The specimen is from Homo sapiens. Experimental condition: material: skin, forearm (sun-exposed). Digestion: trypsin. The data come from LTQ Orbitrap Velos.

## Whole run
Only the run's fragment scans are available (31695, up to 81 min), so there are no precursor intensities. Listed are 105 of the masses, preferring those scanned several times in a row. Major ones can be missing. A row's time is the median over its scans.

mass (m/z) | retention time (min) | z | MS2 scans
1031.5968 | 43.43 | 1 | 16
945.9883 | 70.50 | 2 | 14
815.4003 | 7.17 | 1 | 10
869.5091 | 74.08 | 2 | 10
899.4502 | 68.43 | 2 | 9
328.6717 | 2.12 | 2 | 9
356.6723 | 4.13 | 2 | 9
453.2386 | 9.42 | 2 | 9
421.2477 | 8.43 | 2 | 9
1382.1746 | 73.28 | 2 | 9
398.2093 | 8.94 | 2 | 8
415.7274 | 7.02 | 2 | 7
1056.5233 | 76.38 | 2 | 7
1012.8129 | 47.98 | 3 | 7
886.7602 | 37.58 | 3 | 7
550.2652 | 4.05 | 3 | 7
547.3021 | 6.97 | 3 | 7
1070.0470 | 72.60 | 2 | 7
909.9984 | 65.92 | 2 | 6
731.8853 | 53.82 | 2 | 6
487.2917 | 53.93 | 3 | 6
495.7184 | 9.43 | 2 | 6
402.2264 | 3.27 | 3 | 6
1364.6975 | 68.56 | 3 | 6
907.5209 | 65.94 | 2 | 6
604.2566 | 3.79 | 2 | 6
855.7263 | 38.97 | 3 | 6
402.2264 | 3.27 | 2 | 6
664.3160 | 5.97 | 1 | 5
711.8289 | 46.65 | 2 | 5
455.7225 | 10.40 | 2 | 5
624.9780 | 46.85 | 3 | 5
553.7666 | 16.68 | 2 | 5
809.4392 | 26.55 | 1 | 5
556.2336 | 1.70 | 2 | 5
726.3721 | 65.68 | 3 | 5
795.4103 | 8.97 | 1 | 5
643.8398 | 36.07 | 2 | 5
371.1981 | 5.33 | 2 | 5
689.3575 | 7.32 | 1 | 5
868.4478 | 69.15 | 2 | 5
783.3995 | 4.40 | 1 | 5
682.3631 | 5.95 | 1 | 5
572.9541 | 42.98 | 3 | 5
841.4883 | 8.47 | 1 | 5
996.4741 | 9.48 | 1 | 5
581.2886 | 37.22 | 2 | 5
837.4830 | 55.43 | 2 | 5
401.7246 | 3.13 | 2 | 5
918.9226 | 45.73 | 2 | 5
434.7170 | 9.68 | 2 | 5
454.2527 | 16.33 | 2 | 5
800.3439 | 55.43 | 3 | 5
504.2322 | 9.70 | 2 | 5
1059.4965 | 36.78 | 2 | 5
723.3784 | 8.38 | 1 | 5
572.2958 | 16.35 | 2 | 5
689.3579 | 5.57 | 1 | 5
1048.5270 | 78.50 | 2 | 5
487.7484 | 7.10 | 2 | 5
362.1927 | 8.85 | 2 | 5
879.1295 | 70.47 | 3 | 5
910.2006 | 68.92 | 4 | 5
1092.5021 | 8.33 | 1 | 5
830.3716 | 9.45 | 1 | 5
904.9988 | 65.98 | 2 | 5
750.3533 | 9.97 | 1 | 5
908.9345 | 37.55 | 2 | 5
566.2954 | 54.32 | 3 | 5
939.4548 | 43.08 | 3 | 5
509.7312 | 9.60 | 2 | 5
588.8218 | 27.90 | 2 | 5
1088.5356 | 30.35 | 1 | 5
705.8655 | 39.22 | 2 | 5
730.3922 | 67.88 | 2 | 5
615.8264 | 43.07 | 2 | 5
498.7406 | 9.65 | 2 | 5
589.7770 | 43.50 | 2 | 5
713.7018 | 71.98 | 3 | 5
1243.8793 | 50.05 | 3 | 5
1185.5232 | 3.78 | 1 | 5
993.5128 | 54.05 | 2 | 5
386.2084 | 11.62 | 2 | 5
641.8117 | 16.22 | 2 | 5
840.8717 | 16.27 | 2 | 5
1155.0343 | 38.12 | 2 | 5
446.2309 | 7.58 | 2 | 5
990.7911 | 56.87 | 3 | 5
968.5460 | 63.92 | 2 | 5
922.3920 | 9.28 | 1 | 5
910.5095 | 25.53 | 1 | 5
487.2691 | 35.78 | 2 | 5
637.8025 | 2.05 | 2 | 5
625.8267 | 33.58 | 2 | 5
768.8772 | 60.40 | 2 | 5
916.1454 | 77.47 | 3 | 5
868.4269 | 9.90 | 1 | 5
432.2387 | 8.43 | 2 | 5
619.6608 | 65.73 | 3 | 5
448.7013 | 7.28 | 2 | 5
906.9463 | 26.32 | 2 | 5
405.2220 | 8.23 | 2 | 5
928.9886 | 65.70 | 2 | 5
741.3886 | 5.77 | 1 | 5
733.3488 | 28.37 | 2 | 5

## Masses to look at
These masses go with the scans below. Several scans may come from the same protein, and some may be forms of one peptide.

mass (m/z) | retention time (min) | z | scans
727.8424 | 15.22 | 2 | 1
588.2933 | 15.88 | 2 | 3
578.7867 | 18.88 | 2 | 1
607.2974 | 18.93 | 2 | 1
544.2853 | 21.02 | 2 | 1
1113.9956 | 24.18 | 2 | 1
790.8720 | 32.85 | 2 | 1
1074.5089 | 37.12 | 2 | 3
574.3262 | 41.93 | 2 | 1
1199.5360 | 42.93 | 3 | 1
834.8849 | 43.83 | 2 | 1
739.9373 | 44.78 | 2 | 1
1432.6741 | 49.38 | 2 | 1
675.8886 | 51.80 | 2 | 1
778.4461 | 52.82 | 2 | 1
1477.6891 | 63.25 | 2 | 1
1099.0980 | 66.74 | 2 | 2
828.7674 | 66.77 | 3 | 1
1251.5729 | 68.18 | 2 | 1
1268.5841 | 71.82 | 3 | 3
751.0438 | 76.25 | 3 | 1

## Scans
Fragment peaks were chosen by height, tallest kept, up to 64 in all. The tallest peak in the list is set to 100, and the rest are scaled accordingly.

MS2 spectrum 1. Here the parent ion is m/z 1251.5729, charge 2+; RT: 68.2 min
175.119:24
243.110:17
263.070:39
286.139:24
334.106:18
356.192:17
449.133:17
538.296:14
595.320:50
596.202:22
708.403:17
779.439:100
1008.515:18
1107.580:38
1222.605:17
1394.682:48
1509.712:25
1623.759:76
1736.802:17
Matches: {"AVDAM(ox)DFINDATDVNDALGYVTR": "99%"}
Ion assignments:
y1: 175.119
internal M(ox)D: 263.070
b3: 286.139
internal DAM(ox): 334.106
internal DAM(ox)D: 449.133
y4: 538.296
y5: 595.320
y6: 708.403
y7: 779.439
y9: 1008.515
y10: 1107.580
y11: 1222.605
y13: 1394.682
y14: 1509.712
y15: 1623.759

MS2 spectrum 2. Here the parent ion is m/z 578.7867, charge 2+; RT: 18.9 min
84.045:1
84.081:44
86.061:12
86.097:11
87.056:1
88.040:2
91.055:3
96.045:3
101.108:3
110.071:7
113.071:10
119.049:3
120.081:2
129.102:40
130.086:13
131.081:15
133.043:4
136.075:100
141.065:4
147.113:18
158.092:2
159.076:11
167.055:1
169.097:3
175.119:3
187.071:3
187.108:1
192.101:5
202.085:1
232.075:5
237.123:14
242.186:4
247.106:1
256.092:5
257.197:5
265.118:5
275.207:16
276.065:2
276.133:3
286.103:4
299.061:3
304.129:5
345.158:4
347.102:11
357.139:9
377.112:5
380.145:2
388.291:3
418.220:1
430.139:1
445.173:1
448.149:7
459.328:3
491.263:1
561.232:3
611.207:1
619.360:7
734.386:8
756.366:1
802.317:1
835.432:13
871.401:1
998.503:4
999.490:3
Matches: {"GTYTDC(cam)AIKK": "99%"}
Ion assignments:
imm(K-NH3): 84.081
imm(L/I): 86.097
imm(D): 88.040
imm(K): 101.108
y1-H2O: 129.102
y1-NH3: 130.086
a2: 131.081
imm(C(cam)): 133.043
imm(Y): 136.075
b2-H2O: 141.065
y1: 147.113
b2: 159.076
internal C(cam)A: 232.075
internal TY-CO: 237.123
internal IK: 242.186
internal TY-H2O: 247.106
y2-H2O: 257.197
internal TY: 265.118
y2: 275.207
internal DC(cam): 276.065
b3-H2O: 304.129
internal C(cam)AI: 345.158
internal DC(cam)A: 347.102
internal TDC(cam): 377.112
internal YTD: 380.145
y3: 388.291
y7++: 418.220
internal TDC(cam)A: 448.149
y4: 459.328
y5: 619.360
y6: 734.386
y7: 835.432
y8: 998.503

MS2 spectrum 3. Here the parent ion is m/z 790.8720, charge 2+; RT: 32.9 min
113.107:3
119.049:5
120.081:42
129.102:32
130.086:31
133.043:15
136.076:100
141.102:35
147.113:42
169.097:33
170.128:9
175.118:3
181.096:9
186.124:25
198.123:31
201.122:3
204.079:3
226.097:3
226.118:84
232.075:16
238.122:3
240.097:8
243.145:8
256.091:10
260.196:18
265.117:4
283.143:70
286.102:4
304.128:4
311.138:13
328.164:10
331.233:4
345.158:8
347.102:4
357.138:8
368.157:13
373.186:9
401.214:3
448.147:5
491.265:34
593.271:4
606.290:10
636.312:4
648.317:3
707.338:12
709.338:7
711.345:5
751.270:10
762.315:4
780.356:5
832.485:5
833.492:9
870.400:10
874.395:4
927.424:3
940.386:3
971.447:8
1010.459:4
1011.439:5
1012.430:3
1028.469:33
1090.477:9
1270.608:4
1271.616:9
Matches: {"YFGK(cam)GTYTDC(cam)AIK": "90%"}
Ion assignments:
imm(F): 120.081
y1-H2O: 129.102
y1-NH3: 130.086
imm(C(cam)): 133.043
imm(Y): 136.076
y1: 147.113
internal C(cam)A-CO: 204.079
internal C(cam)A: 232.075
internal GK(cam): 243.145
y2: 260.196
internal TY: 265.117
a2: 283.143
b2: 311.138
y3: 331.233
internal C(cam)AI: 345.158
internal DC(cam)A: 347.102
b3: 368.157
internal GK(cam)GT: 401.214
internal TDC(cam)A: 448.147
y4: 491.265
b5-NH3: 593.271
y5: 606.290
y6: 707.338
y12++: 709.338
b6: 711.345
y7: 870.400
y8: 971.447
y9-H2O: 1010.459
y9-NH3: 1011.439
y9: 1028.469
b9: 1090.477
y11: 1270.608

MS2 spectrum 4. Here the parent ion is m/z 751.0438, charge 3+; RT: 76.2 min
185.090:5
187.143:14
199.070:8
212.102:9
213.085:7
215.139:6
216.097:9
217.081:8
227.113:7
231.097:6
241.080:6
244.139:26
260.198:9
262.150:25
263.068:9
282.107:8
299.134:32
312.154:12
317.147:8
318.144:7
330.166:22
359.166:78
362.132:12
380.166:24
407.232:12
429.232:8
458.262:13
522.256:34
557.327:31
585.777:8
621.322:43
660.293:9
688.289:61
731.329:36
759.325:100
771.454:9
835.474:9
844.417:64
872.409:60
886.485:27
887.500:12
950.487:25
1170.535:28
Matches: {"SRDAEEAISQTIDTIVDM(ox)IK": "99%"}
Ion assignments:
internal TI-CO: 187.143
internal DT-H2O: 199.070
internal TI: 215.139
internal SQ: 216.097
internal DT: 217.081
b2-NH3: 227.113
b2: 244.139
y2: 260.198
internal DM(ox): 263.068
internal SQT-H2O: 299.134
internal TID-H2O: 312.154
internal SQT: 317.147
internal TID: 330.166
b3: 359.166
b7++: 380.166
y3: 407.232
internal DTIV: 429.232
y4-CH4SO: 458.262
y4: 522.256
y5-CH4SO: 557.327
b11-H2O++: 585.777
y5: 621.322
a6: 660.293
b6: 688.289
a7: 731.329
b7: 759.325
y7-CH4SO: 771.454
a8: 844.417
b8: 872.409
y8-CH4SO: 886.485
y8: 950.487
b11-H2O: 1170.535

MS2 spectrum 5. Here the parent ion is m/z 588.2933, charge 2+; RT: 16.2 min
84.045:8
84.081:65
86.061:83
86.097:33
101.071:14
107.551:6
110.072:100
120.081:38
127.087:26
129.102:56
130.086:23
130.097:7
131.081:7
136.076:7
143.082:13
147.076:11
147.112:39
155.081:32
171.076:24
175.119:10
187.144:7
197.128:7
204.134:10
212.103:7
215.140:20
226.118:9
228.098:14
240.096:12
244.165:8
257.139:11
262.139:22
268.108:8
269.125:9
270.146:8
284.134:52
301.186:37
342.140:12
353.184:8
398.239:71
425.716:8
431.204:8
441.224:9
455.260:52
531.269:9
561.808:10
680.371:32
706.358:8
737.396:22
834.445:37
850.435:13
Matches: {"GGP(ox)GGPGPQGPPGK": "60%", "GGPGGP(ox)GPQGPPGK": "10%", "something else": "30%"}
Ion assignments (top candidate):
imm(Q-NH3): 84.045
imm(K-NH3): 84.081
imm(Q): 101.071
y1-H2O: 129.102
y1-NH3: 130.086
y1: 147.112
y2: 204.134
internal GGP: 212.103
b3: 228.098
internal GGPG: 269.125
y3: 301.186
b5: 342.140
y4: 398.239
y5: 455.260
y12++: 531.269
y7: 680.371
y8: 737.396
y9: 834.445

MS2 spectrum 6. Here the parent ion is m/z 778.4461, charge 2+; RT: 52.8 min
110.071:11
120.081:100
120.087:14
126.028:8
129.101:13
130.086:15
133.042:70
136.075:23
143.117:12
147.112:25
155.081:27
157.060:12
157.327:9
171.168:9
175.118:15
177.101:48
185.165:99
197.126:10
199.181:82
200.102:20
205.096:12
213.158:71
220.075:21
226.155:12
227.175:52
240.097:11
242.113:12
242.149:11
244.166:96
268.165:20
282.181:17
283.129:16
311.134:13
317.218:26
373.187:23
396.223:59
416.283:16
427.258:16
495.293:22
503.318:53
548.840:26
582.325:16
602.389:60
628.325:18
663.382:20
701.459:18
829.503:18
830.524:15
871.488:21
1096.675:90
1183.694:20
Matches: {"VLC(cam)SPGIQVVSVGIK": "99%"}
Ion assignments:
y1-H2O: 129.101
y1-NH3: 130.086
imm(C(cam)): 133.042
y1: 147.112
a2: 185.165
b2: 213.158
internal SPG: 242.113
internal PGI: 268.165
y3: 317.218
b3: 373.187
internal PGIQ: 396.223
y4: 416.283
internal PGIQV: 495.293
y5: 503.318
y11++: 548.840
y6: 602.389
y7: 701.459
y8: 829.503
y11: 1096.675
y12: 1183.694

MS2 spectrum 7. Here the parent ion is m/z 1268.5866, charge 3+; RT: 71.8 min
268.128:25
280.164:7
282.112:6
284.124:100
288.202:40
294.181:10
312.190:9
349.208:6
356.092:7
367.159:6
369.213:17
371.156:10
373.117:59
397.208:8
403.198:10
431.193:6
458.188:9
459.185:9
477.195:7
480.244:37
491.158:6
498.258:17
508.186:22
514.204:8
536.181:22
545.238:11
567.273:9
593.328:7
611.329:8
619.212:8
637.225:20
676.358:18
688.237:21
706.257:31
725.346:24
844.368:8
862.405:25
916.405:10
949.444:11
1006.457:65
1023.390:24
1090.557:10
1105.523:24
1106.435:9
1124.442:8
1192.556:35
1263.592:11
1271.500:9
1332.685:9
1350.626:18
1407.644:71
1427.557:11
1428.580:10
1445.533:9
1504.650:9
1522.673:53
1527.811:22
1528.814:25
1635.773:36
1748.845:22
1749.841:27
Matches: {"C(cam)PDYTC(cam)P(ox)ITFSSPADITILLDGSASVGSHNFDTTK": "75%", "something else": "25%"}
Ion assignments:
internal PAD: 284.124
y3: 349.208
internal SPAD: 371.156
b3: 373.117
internal PADI: 397.208
internal PDYT: 477.195
internal PADIT: 498.258
a4: 508.186
internal HNFD: 514.204
b4: 536.181
b5-H2O: 619.212
b5: 637.225
y6: 725.346
y7: 862.405
y8: 949.444
y9: 1006.457
b8: 1023.390
y10: 1105.523
b9-H2O: 1106.435
b9: 1124.442
y11: 1192.556
y12: 1263.592
b10: 1271.500
y13: 1350.626
y14: 1407.644
b12-H2O: 1427.557
y15-H2O: 1504.650
y15: 1522.673
y16: 1635.773
y17: 1748.845
y17 isotope: 1749.841

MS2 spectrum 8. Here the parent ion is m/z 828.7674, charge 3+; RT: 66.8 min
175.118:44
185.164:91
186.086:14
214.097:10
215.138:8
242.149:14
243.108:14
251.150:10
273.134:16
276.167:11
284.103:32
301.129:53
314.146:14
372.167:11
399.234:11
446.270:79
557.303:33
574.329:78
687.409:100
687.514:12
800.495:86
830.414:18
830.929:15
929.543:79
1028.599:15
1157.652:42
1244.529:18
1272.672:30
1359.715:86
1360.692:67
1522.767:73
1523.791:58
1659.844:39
Matches: {"LVWNAGALHYSDEVEIIQGLTR": "99%"}
Ion assignments:
y1: 175.118
a2: 185.164
internal NA: 186.086
internal LT: 215.138
internal IQ: 242.149
internal NAG: 243.108
internal LH: 251.150
internal WN-CO: 273.134
y2: 276.167
internal WN: 301.129
internal NAGA: 314.146
internal WNA: 372.167
b3: 399.234
y4: 446.270
y5-NH3: 557.303
y5: 574.329
y6: 687.409
y7: 800.495
y14++: 830.414
y8: 929.543
y9: 1028.599
y10: 1157.652
y11: 1272.672
y12: 1359.715
y13: 1522.767
y14: 1659.844

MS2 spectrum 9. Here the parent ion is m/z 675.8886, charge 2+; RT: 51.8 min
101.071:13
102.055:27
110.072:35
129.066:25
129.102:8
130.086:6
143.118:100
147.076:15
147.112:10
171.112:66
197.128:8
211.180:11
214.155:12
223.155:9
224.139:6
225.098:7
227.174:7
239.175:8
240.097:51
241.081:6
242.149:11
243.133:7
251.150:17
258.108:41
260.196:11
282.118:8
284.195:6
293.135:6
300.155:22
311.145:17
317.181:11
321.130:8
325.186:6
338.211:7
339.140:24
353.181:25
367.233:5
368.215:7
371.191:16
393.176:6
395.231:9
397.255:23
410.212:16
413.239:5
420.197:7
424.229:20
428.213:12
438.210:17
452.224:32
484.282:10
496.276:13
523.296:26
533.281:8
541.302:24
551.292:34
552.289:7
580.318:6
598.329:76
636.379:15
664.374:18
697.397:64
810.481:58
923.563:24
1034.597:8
Matches: {"GLEQLLVGGSHLK": "99%"}
Ion assignments:
imm(Q): 101.071
imm(E): 102.055
imm(H): 110.072
y1-H2O: 129.102
y1-NH3: 130.086
a2: 143.118
y1: 147.112
b2: 171.112
internal QL-CO: 214.155
internal HL-CO: 223.155
internal SH: 225.098
internal LL: 227.174
internal EQ-H2O: 240.097
internal QL: 242.149
internal LE: 243.133
internal HL: 251.150
internal EQ: 258.108
y2: 260.196
internal GSH: 282.118
b3: 300.155
internal GGSH: 339.140
internal LEQ-H2O: 353.181
internal LEQ: 371.191
y3: 397.255
b4: 428.213
y4: 484.282
b5: 541.302
y6-H2O: 580.318
y6: 598.329
y7: 697.397
y9: 923.563
y10-NH3: 1034.597

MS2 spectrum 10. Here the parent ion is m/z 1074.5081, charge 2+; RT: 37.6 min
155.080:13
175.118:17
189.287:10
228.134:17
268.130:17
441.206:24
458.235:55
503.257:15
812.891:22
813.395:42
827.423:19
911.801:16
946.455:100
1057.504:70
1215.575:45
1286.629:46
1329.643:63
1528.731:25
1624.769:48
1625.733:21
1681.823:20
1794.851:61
Matches: {"GAAGPP(ox)GPP(ox)GAAGTP(ox)GLQGMPGER": "30%", "GAAGPP(ox)GPP(ox)GAAGTPGLQGM(ox)PGER": "5%", "something else": "65%"}
Ion assignments (top candidate):
internal GP: 155.080
y1: 175.118
internal GPP(ox): 268.130
y4-NH3: 441.206
y4: 458.235
y17++: 812.891
y17++ isotope: 813.395
y20++: 946.455
y10: 1057.504
y12: 1215.575
y13: 1286.629
y17: 1624.769
y18: 1681.823
y19: 1794.851

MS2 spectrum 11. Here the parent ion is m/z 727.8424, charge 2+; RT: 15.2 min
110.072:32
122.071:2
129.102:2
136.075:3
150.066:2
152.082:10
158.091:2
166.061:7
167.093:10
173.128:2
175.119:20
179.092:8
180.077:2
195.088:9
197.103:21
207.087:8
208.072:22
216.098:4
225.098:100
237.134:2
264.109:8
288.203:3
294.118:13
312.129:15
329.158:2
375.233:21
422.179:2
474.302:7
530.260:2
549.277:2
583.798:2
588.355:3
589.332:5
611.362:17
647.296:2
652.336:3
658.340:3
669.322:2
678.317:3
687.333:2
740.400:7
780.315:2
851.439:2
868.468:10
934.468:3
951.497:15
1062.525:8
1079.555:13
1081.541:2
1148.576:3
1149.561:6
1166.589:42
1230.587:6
Matches: {"SHSQM(ox)QEHVSLR": "99%"}
Ion assignments:
imm(H): 110.072
y1-NH3: 158.091
y1: 175.119
a2: 197.103
b2-H2O: 207.087
internal SQ: 216.098
b2: 225.098
internal HV: 237.134
y2: 288.203
b3-H2O: 294.118
b3: 312.129
y3: 375.233
b4-H2O: 422.179
y4: 474.302
y5: 611.362
y6: 740.400
y7-NH3: 851.439
y7: 868.468
y8-CH4SO: 951.497
y9-CH4SO: 1079.555
y10-CH4SO: 1166.589
y10: 1230.587

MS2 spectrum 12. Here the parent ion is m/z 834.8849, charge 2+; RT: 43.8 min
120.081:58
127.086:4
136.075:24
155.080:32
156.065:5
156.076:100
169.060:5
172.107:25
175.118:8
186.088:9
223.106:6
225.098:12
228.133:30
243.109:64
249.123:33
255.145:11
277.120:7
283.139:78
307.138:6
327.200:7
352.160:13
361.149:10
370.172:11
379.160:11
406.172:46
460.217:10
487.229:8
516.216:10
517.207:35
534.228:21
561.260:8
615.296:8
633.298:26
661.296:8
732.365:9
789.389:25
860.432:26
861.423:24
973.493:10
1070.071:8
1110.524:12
Matches: {"FEPGQSYAGVVQYSH": "99%"}
Ion assignments:
imm(F): 120.081
internal PG-CO: 127.086
imm(Y): 136.075
internal PG: 155.080
y1: 156.076
internal GQ: 186.088
y2-H2O: 225.098
internal VQ: 228.133
y2: 243.109
a2: 249.123
b2: 277.120
internal PGQ: 283.139
internal VVQ: 327.200
internal QSY-H2O: 361.149
internal PGQS: 370.172
internal QSY: 379.160
y3: 406.172
y4-H2O: 516.216
y4-NH3: 517.207
y4: 534.228
y5-H2O: 615.296
y5: 633.298
y6: 732.365
y7: 789.389
y8: 860.432
y10: 1110.524

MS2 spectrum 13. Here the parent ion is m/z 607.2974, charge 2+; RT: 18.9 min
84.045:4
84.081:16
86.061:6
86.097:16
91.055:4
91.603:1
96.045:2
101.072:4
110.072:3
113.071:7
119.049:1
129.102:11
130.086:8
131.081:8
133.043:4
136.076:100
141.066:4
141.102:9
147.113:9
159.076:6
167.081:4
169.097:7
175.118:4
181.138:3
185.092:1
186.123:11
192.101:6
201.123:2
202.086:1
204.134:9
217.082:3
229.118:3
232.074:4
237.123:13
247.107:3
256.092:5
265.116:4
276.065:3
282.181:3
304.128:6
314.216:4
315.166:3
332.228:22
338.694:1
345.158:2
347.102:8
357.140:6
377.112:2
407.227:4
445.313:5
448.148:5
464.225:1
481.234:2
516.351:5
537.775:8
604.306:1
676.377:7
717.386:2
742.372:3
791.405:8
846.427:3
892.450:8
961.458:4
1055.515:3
Relative to scan 2, the neutral mass is about 57.02 Da heavier. Shared peaks include that scan's b2 and y1. Moved by the same mass: scan 2's y2 to 332.228, y3 to 445.313, y4 to 516.351, y5 to 676.377, y6 to 791.405.
Matches: {"GTYTDC(cam)AIK(cam)K": "75%", "something else": "25%"}
Ion assignments:
imm(K-NH3): 84.081
imm(L/I): 86.097
y1-H2O: 129.102
y1-NH3: 130.086
a2: 131.081
imm(C(cam)): 133.043
imm(Y): 136.076
b2-H2O: 141.066
y1: 147.113
b2: 159.076
internal TD: 217.082
internal C(cam)A: 232.074
internal TY-CO: 237.123
internal TY-H2O: 247.107
internal TY: 265.116
internal DC(cam): 276.065
b3-H2O: 304.128
y2-H2O: 314.216
y2: 332.228
y5++: 338.694
internal C(cam)AI: 345.158
internal DC(cam)A: 347.102
internal TDC(cam): 377.112
y3: 445.313
internal TDC(cam)A: 448.148
y4: 516.351
y5: 676.377
y6: 791.405
y7: 892.450
y8: 1055.515

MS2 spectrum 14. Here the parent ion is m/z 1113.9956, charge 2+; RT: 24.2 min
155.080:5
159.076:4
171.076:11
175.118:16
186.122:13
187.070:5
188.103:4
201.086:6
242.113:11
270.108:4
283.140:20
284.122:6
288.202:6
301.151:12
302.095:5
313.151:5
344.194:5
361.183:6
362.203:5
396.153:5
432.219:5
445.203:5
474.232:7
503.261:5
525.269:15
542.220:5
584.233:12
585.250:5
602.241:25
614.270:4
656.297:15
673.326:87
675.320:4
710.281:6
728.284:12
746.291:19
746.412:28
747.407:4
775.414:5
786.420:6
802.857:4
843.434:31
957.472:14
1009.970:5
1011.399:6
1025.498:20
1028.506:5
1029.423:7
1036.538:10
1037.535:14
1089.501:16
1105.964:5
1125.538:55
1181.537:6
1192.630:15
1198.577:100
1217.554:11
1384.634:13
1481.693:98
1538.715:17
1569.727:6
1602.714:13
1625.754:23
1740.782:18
Matches: {"GEDGKDGSPGEP(ox)GANGLP(ox)GAAGER": "75%", "something else": "25%"}
Ion assignments:
internal PG: 155.080
a2: 159.076
internal P(ox)G: 171.076
y1: 175.118
internal GK: 186.122
b2: 187.070
internal GSP: 242.113
internal PGE: 284.122
internal DGK: 301.151
b3: 302.095
internal P(ox)GAA: 313.151
y3: 361.183
y4: 432.219
y5: 503.261
b6-H2O: 584.233
b6: 602.241
y7-NH3: 656.297
y7: 673.326
b8-H2O: 728.284
b8: 746.291
y8: 786.420
y9: 843.434
y10: 957.472
b11-H2O: 1011.399
y11: 1028.506
b11: 1029.423
y13-NH3: 1181.537
y13: 1198.577
y15: 1384.634
y16: 1481.693
y18: 1625.754
y19: 1740.782

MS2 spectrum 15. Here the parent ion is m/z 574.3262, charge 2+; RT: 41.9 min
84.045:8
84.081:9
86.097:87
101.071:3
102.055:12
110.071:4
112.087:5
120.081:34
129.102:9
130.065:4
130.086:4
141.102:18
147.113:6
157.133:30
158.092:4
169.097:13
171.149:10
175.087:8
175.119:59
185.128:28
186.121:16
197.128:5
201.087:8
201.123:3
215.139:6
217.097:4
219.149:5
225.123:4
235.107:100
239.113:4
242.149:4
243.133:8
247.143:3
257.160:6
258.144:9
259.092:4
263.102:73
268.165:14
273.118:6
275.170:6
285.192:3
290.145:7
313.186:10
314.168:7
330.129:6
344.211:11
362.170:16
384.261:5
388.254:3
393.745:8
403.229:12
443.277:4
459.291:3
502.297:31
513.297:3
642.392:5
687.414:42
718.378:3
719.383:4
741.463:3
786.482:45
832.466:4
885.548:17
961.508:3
Matches: {"DFVVK(cam)VIDR": "90%"}
Ion assignments:
imm(L/I): 86.097
imm(R-NH3): 112.087
imm(F): 120.081
y1-NH3: 158.092
y1: 175.119
internal FV-CO: 219.149
a2: 235.107
internal FV: 247.143
b2: 263.102
y2-NH3: 273.118
internal VK(cam): 285.192
y2: 290.145
y5++: 344.211
b3: 362.170
internal VVK(cam): 384.261
y6++: 393.745
y3: 403.229
y7++: 443.277
y4: 502.297
y5: 687.414
y6: 786.482
y7: 885.548

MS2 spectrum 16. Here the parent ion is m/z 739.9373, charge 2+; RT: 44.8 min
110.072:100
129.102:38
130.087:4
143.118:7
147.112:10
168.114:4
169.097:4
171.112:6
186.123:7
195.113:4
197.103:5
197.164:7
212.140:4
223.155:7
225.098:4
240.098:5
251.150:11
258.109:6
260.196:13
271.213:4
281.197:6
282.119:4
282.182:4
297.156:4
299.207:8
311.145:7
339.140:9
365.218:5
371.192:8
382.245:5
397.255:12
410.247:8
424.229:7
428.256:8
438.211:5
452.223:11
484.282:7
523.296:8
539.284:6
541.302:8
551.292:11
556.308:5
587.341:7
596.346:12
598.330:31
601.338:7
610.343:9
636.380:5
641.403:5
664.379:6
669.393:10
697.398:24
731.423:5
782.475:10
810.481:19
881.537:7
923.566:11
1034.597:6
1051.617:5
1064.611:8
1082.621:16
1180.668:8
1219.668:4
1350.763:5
Compared with scan 9, the neutral mass is about 128.10 Da heavier. Recurring here: scan 9's y1, y2, y3, y4, y6, y7 and y9. Moved by the same mass: scan 9's b2 to 299.207 (b3 here), b4 to 556.308 (b5 here), b5 to 669.393 (b6 here).
Matches: {"KGLEQLLVGGSHLK": "99%"}
Ion assignments:
imm(H): 110.072
y1-H2O: 129.102
y1-NH3: 130.087
internal GL-CO: 143.118
y1: 147.112
b2-H2O: 168.114
b2-NH3: 169.097
internal GL: 171.112
b2: 186.123
internal SH-CO: 197.103
internal HL-CO: 223.155
internal SH: 225.098
internal EQ-H2O: 240.098
internal HL: 251.150
internal EQ: 258.109
y2: 260.196
a3: 271.213
b3-H2O: 281.197
internal GSH: 282.119
b3-NH3: 282.182
b3: 299.207
internal GGSH: 339.140
internal LEQ: 371.192
y3: 397.255
y4: 484.282
y5-H2O: 523.296
b5-NH3: 539.284
b5: 556.308
y6: 598.330
b12-H2O++: 601.338
b12++: 610.343
b6: 669.393
y7: 697.398
precursor-NH3++: 731.423
b7: 782.475
y8: 810.481
b8: 881.537
y9: 923.566
y10-NH3: 1034.597
y10: 1051.617
b11-H2O: 1064.611
b11: 1082.621
y11: 1180.668
b12: 1219.668
y13: 1350.763

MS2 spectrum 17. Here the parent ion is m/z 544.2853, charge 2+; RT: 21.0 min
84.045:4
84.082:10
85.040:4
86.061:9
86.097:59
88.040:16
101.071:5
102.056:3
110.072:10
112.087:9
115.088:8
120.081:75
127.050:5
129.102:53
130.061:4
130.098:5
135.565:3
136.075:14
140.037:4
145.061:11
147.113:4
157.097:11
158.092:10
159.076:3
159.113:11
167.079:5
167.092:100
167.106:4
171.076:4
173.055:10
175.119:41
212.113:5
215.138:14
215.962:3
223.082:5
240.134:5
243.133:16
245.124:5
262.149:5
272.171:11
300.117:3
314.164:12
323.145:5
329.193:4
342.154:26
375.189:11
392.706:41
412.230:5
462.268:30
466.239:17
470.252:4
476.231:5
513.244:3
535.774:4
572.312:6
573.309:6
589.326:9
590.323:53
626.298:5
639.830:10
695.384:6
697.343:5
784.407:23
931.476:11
Matches: {"GVFH(cam)QTVSR": "90%"}
Ion assignments:
imm(Q-NH3): 84.045
imm(Q): 101.071
imm(H): 110.072
imm(R-NH3): 112.087
imm(F): 120.081
a2: 129.102
b2: 157.097
y1-NH3: 158.092
y1: 175.119
y2-NH3: 245.124
y2: 262.149
internal H(cam)Q: 323.145
internal FH(cam): 342.154
y6++: 392.706
y4: 462.268
y7++: 466.239
precursor-NH3++: 535.774
y5-H2O: 572.312
y5-NH3: 573.309
y5: 590.323
b5: 626.298
y6: 784.407
y7: 931.476

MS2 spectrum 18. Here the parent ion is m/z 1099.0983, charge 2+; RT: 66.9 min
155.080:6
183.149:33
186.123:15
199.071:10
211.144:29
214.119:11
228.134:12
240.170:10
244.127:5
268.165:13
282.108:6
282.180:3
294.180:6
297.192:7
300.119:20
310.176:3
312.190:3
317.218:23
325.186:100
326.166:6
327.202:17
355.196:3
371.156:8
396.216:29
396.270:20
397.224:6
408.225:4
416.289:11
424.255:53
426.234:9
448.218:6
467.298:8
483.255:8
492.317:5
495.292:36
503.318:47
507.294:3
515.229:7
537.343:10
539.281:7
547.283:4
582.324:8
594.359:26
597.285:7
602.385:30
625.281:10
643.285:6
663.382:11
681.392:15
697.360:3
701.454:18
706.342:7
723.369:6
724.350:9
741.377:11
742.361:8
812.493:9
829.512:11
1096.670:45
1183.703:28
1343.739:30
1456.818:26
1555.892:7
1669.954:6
Relative to scan 6, the neutral mass is about 641.30 Da heavier. Shared peaks include that scan's y3, y4, y5, y6, y7, y8, y11 and y12.
Matches: {"DTTPLNVLC(cam)SPGIQVVSVGIK": "99%"}
Ion assignments:
b2-H2O: 199.071
internal SVG: 244.127
internal PGI: 268.165
internal TPL-H2O: 294.180
b3-H2O: 300.119
internal TPL: 312.190
y3: 317.218
internal PLN: 325.186
internal LNV: 327.202
internal SPGI: 355.196
y4: 416.289
internal PLNV: 424.255
internal TPLN: 426.234
internal PGIQV: 495.292
y5: 503.318
internal PLNVL: 537.343
internal PGIQVV: 594.359
y6: 602.385
b6-NH3: 625.281
y7: 701.454
b7-H2O: 723.369
b7-NH3: 724.350
b7: 741.377
y8-NH3: 812.493
y8: 829.512
y11: 1096.670
y12: 1183.703
y13: 1343.739
y14: 1456.818
y15: 1555.892

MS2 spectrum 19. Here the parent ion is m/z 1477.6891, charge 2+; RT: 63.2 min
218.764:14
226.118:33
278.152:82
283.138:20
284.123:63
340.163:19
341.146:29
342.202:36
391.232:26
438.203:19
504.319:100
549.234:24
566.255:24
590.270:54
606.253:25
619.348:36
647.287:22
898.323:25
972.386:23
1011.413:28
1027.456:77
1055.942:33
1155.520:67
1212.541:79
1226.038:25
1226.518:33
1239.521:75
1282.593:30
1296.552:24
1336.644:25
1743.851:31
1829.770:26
Matches: {"GPEGPQGPP(ox)GHQGPP(ox)GPDEC(cam)EILDIIMK": "30%", "something else": "70%"}
Ion assignments:
internal PQ: 226.118
y2: 278.152
internal GPQ: 283.138
b3: 284.123
internal GPQG: 340.163
b4: 341.146
internal ILD: 342.202
y3: 391.232
b5: 438.203
y4: 504.319
b6-NH3: 549.234
b6: 566.255
internal PP(ox)GHQG: 590.270
b7-NH3: 606.253
y5: 619.348
b11: 1027.456
b12: 1155.520
b13: 1212.541
b24++: 1226.038
b25++: 1282.593

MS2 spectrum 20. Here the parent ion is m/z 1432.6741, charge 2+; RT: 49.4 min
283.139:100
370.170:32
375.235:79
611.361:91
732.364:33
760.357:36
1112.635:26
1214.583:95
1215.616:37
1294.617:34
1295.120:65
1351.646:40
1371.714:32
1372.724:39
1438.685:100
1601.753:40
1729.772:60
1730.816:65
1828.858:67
Compared with scan 12, this peptide measures about 1195.58 Da heavier. Shifted by that mass: that scan's y1 to 1351.646 (y11 here), y2 to 1438.685 (y12 here), y3 to 1601.753 (y13 here), y5 to 1828.858 (y15 here).
Matches: {"FEPGQSYAGVVQYSHSQMQEHVSLR": "90%"}
Ion assignments:
internal PGQ: 283.139
internal PGQS: 370.170
y3: 375.235
y5: 611.361
y10: 1214.583
y23++: 1294.617
y23++ isotope: 1295.120
y11: 1351.646
y12: 1438.685
y13: 1601.753
y15: 1828.858

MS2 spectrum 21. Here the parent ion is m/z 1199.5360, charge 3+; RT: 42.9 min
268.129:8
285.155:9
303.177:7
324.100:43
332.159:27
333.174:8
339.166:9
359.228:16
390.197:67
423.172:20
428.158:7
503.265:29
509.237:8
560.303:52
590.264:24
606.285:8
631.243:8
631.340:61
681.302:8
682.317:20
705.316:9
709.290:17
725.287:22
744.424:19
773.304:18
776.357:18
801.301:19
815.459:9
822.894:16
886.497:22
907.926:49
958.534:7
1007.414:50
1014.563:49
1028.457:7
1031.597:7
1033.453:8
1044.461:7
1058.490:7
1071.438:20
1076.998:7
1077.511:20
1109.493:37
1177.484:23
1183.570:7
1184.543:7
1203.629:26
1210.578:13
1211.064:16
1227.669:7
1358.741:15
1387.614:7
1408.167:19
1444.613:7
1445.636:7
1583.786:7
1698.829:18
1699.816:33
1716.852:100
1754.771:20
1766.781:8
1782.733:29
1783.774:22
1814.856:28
Matches: {"GSEGSP(ox)GHPGQP(ox)GPP(ox)GP(ox)PGAP(ox)GPC(cam)C(cam)GGVGAAAIAGIGGEK": "15%", "GSEGSP(ox)GHPGQP(ox)GP(ox)PGPP(ox)GAP(ox)GPC(cam)C(cam)GGVGAAAIAGIGGEK": "15%", "something else": "70%"}
Ion assignments (top candidate):
internal P(ox)GP: 268.129
internal GVGA: 285.155
y3: 333.174
internal P(ox)PGA: 339.166
y4: 390.197
internal P(ox)GPC(cam): 428.158
internal P(ox)GP(ox)PGA: 509.237
y6: 560.303
internal P(ox)GHPGQ: 590.264
y7: 631.340
b8: 725.287
y8: 744.424
y9: 815.459
y18++: 822.894
y10: 886.497
y20++: 907.926
b11: 1007.414
y12: 1014.563
y24++: 1076.998
b13: 1177.484
y27++: 1210.578
y15: 1227.669
b16: 1444.613
y20: 1814.856

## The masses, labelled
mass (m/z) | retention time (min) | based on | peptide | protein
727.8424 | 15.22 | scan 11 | SHSQM(ox)QEHVSLR | COL6A1
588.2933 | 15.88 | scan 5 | GGP(ox)GGPGPQGPPGK (uncertain) | COL3A1, if the peptide is right
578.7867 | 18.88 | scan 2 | GTYTDC(cam)AIKK | COL6A1
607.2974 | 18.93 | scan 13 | GTYTDC(cam)AIK(cam)K (uncertain) | COL6A1, if the peptide is right
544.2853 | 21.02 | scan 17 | GVFH(cam)QTVSR | COL6A1
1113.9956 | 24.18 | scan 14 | GEDGKDGSPGEP(ox)GANGLP(ox)GAAGER (uncertain) | COL3A1, if the peptide is right
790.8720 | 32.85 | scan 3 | YFGK(cam)GTYTDC(cam)AIK | COL6A1
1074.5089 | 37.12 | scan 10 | GAAGPP(ox)GPP(ox)GAAGTP(ox)GLQGMPGER (only a guess) | COL3A1, if the peptide is right
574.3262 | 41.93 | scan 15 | DFVVK(cam)VIDR | COL6A1
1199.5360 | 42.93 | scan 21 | GSEGSP(ox)GHPGQP(ox)GPP(ox)GP(ox)PGAP(ox)GPC(cam)C(cam)GGVGAAAIAGIGGEK (only a guess) | COL3A1, if the peptide is right
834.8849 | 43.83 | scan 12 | FEPGQSYAGVVQYSH | COL6A1
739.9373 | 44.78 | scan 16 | KGLEQLLVGGSHLK | COL6A1
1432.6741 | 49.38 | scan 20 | FEPGQSYAGVVQYSHSQMQEHVSLR | COL6A1
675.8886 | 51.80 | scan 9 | GLEQLLVGGSHLK | COL6A1
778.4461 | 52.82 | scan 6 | VLC(cam)SPGIQVVSVGIK | COL6A1
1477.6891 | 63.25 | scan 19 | GPEGPQGPP(ox)GHQGPP(ox)GPDEC(cam)EILDIIMK (only a guess) | COL6A1, if the peptide is right
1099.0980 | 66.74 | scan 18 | DTTPLNVLC(cam)SPGIQVVSVGIK | COL6A1
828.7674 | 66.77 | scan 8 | LVWNAGALHYSDEVEIIQGLTR | COL6A1
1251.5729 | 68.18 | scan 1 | AVDAM(ox)DFINDATDVNDALGYVTR | COL6A1
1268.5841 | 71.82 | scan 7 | C(cam)PDYTC(cam)P(ox)ITFSSPADITILLDGSASVGSHNFDTTK (uncertain) | COL6A1, if the peptide is right
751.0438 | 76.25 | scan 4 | SRDAEEAISQTIDTIVDM(ox)IK | COL6A1

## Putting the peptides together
- Scans 1, 2, 3, 4, 6, 8, 9, 11, 12, 15, 16, 17, 18 and 20: 14 peptides of Collagen alpha-1(VI) chain (COL6A1, P12109). These scans cover residues 84-105, 122-148, 221-240, 636-644, 653-677, 737-757, 903-925 and 1015-1023 of its 1028 residues. Scans 7, 13 and 19 may belong here too.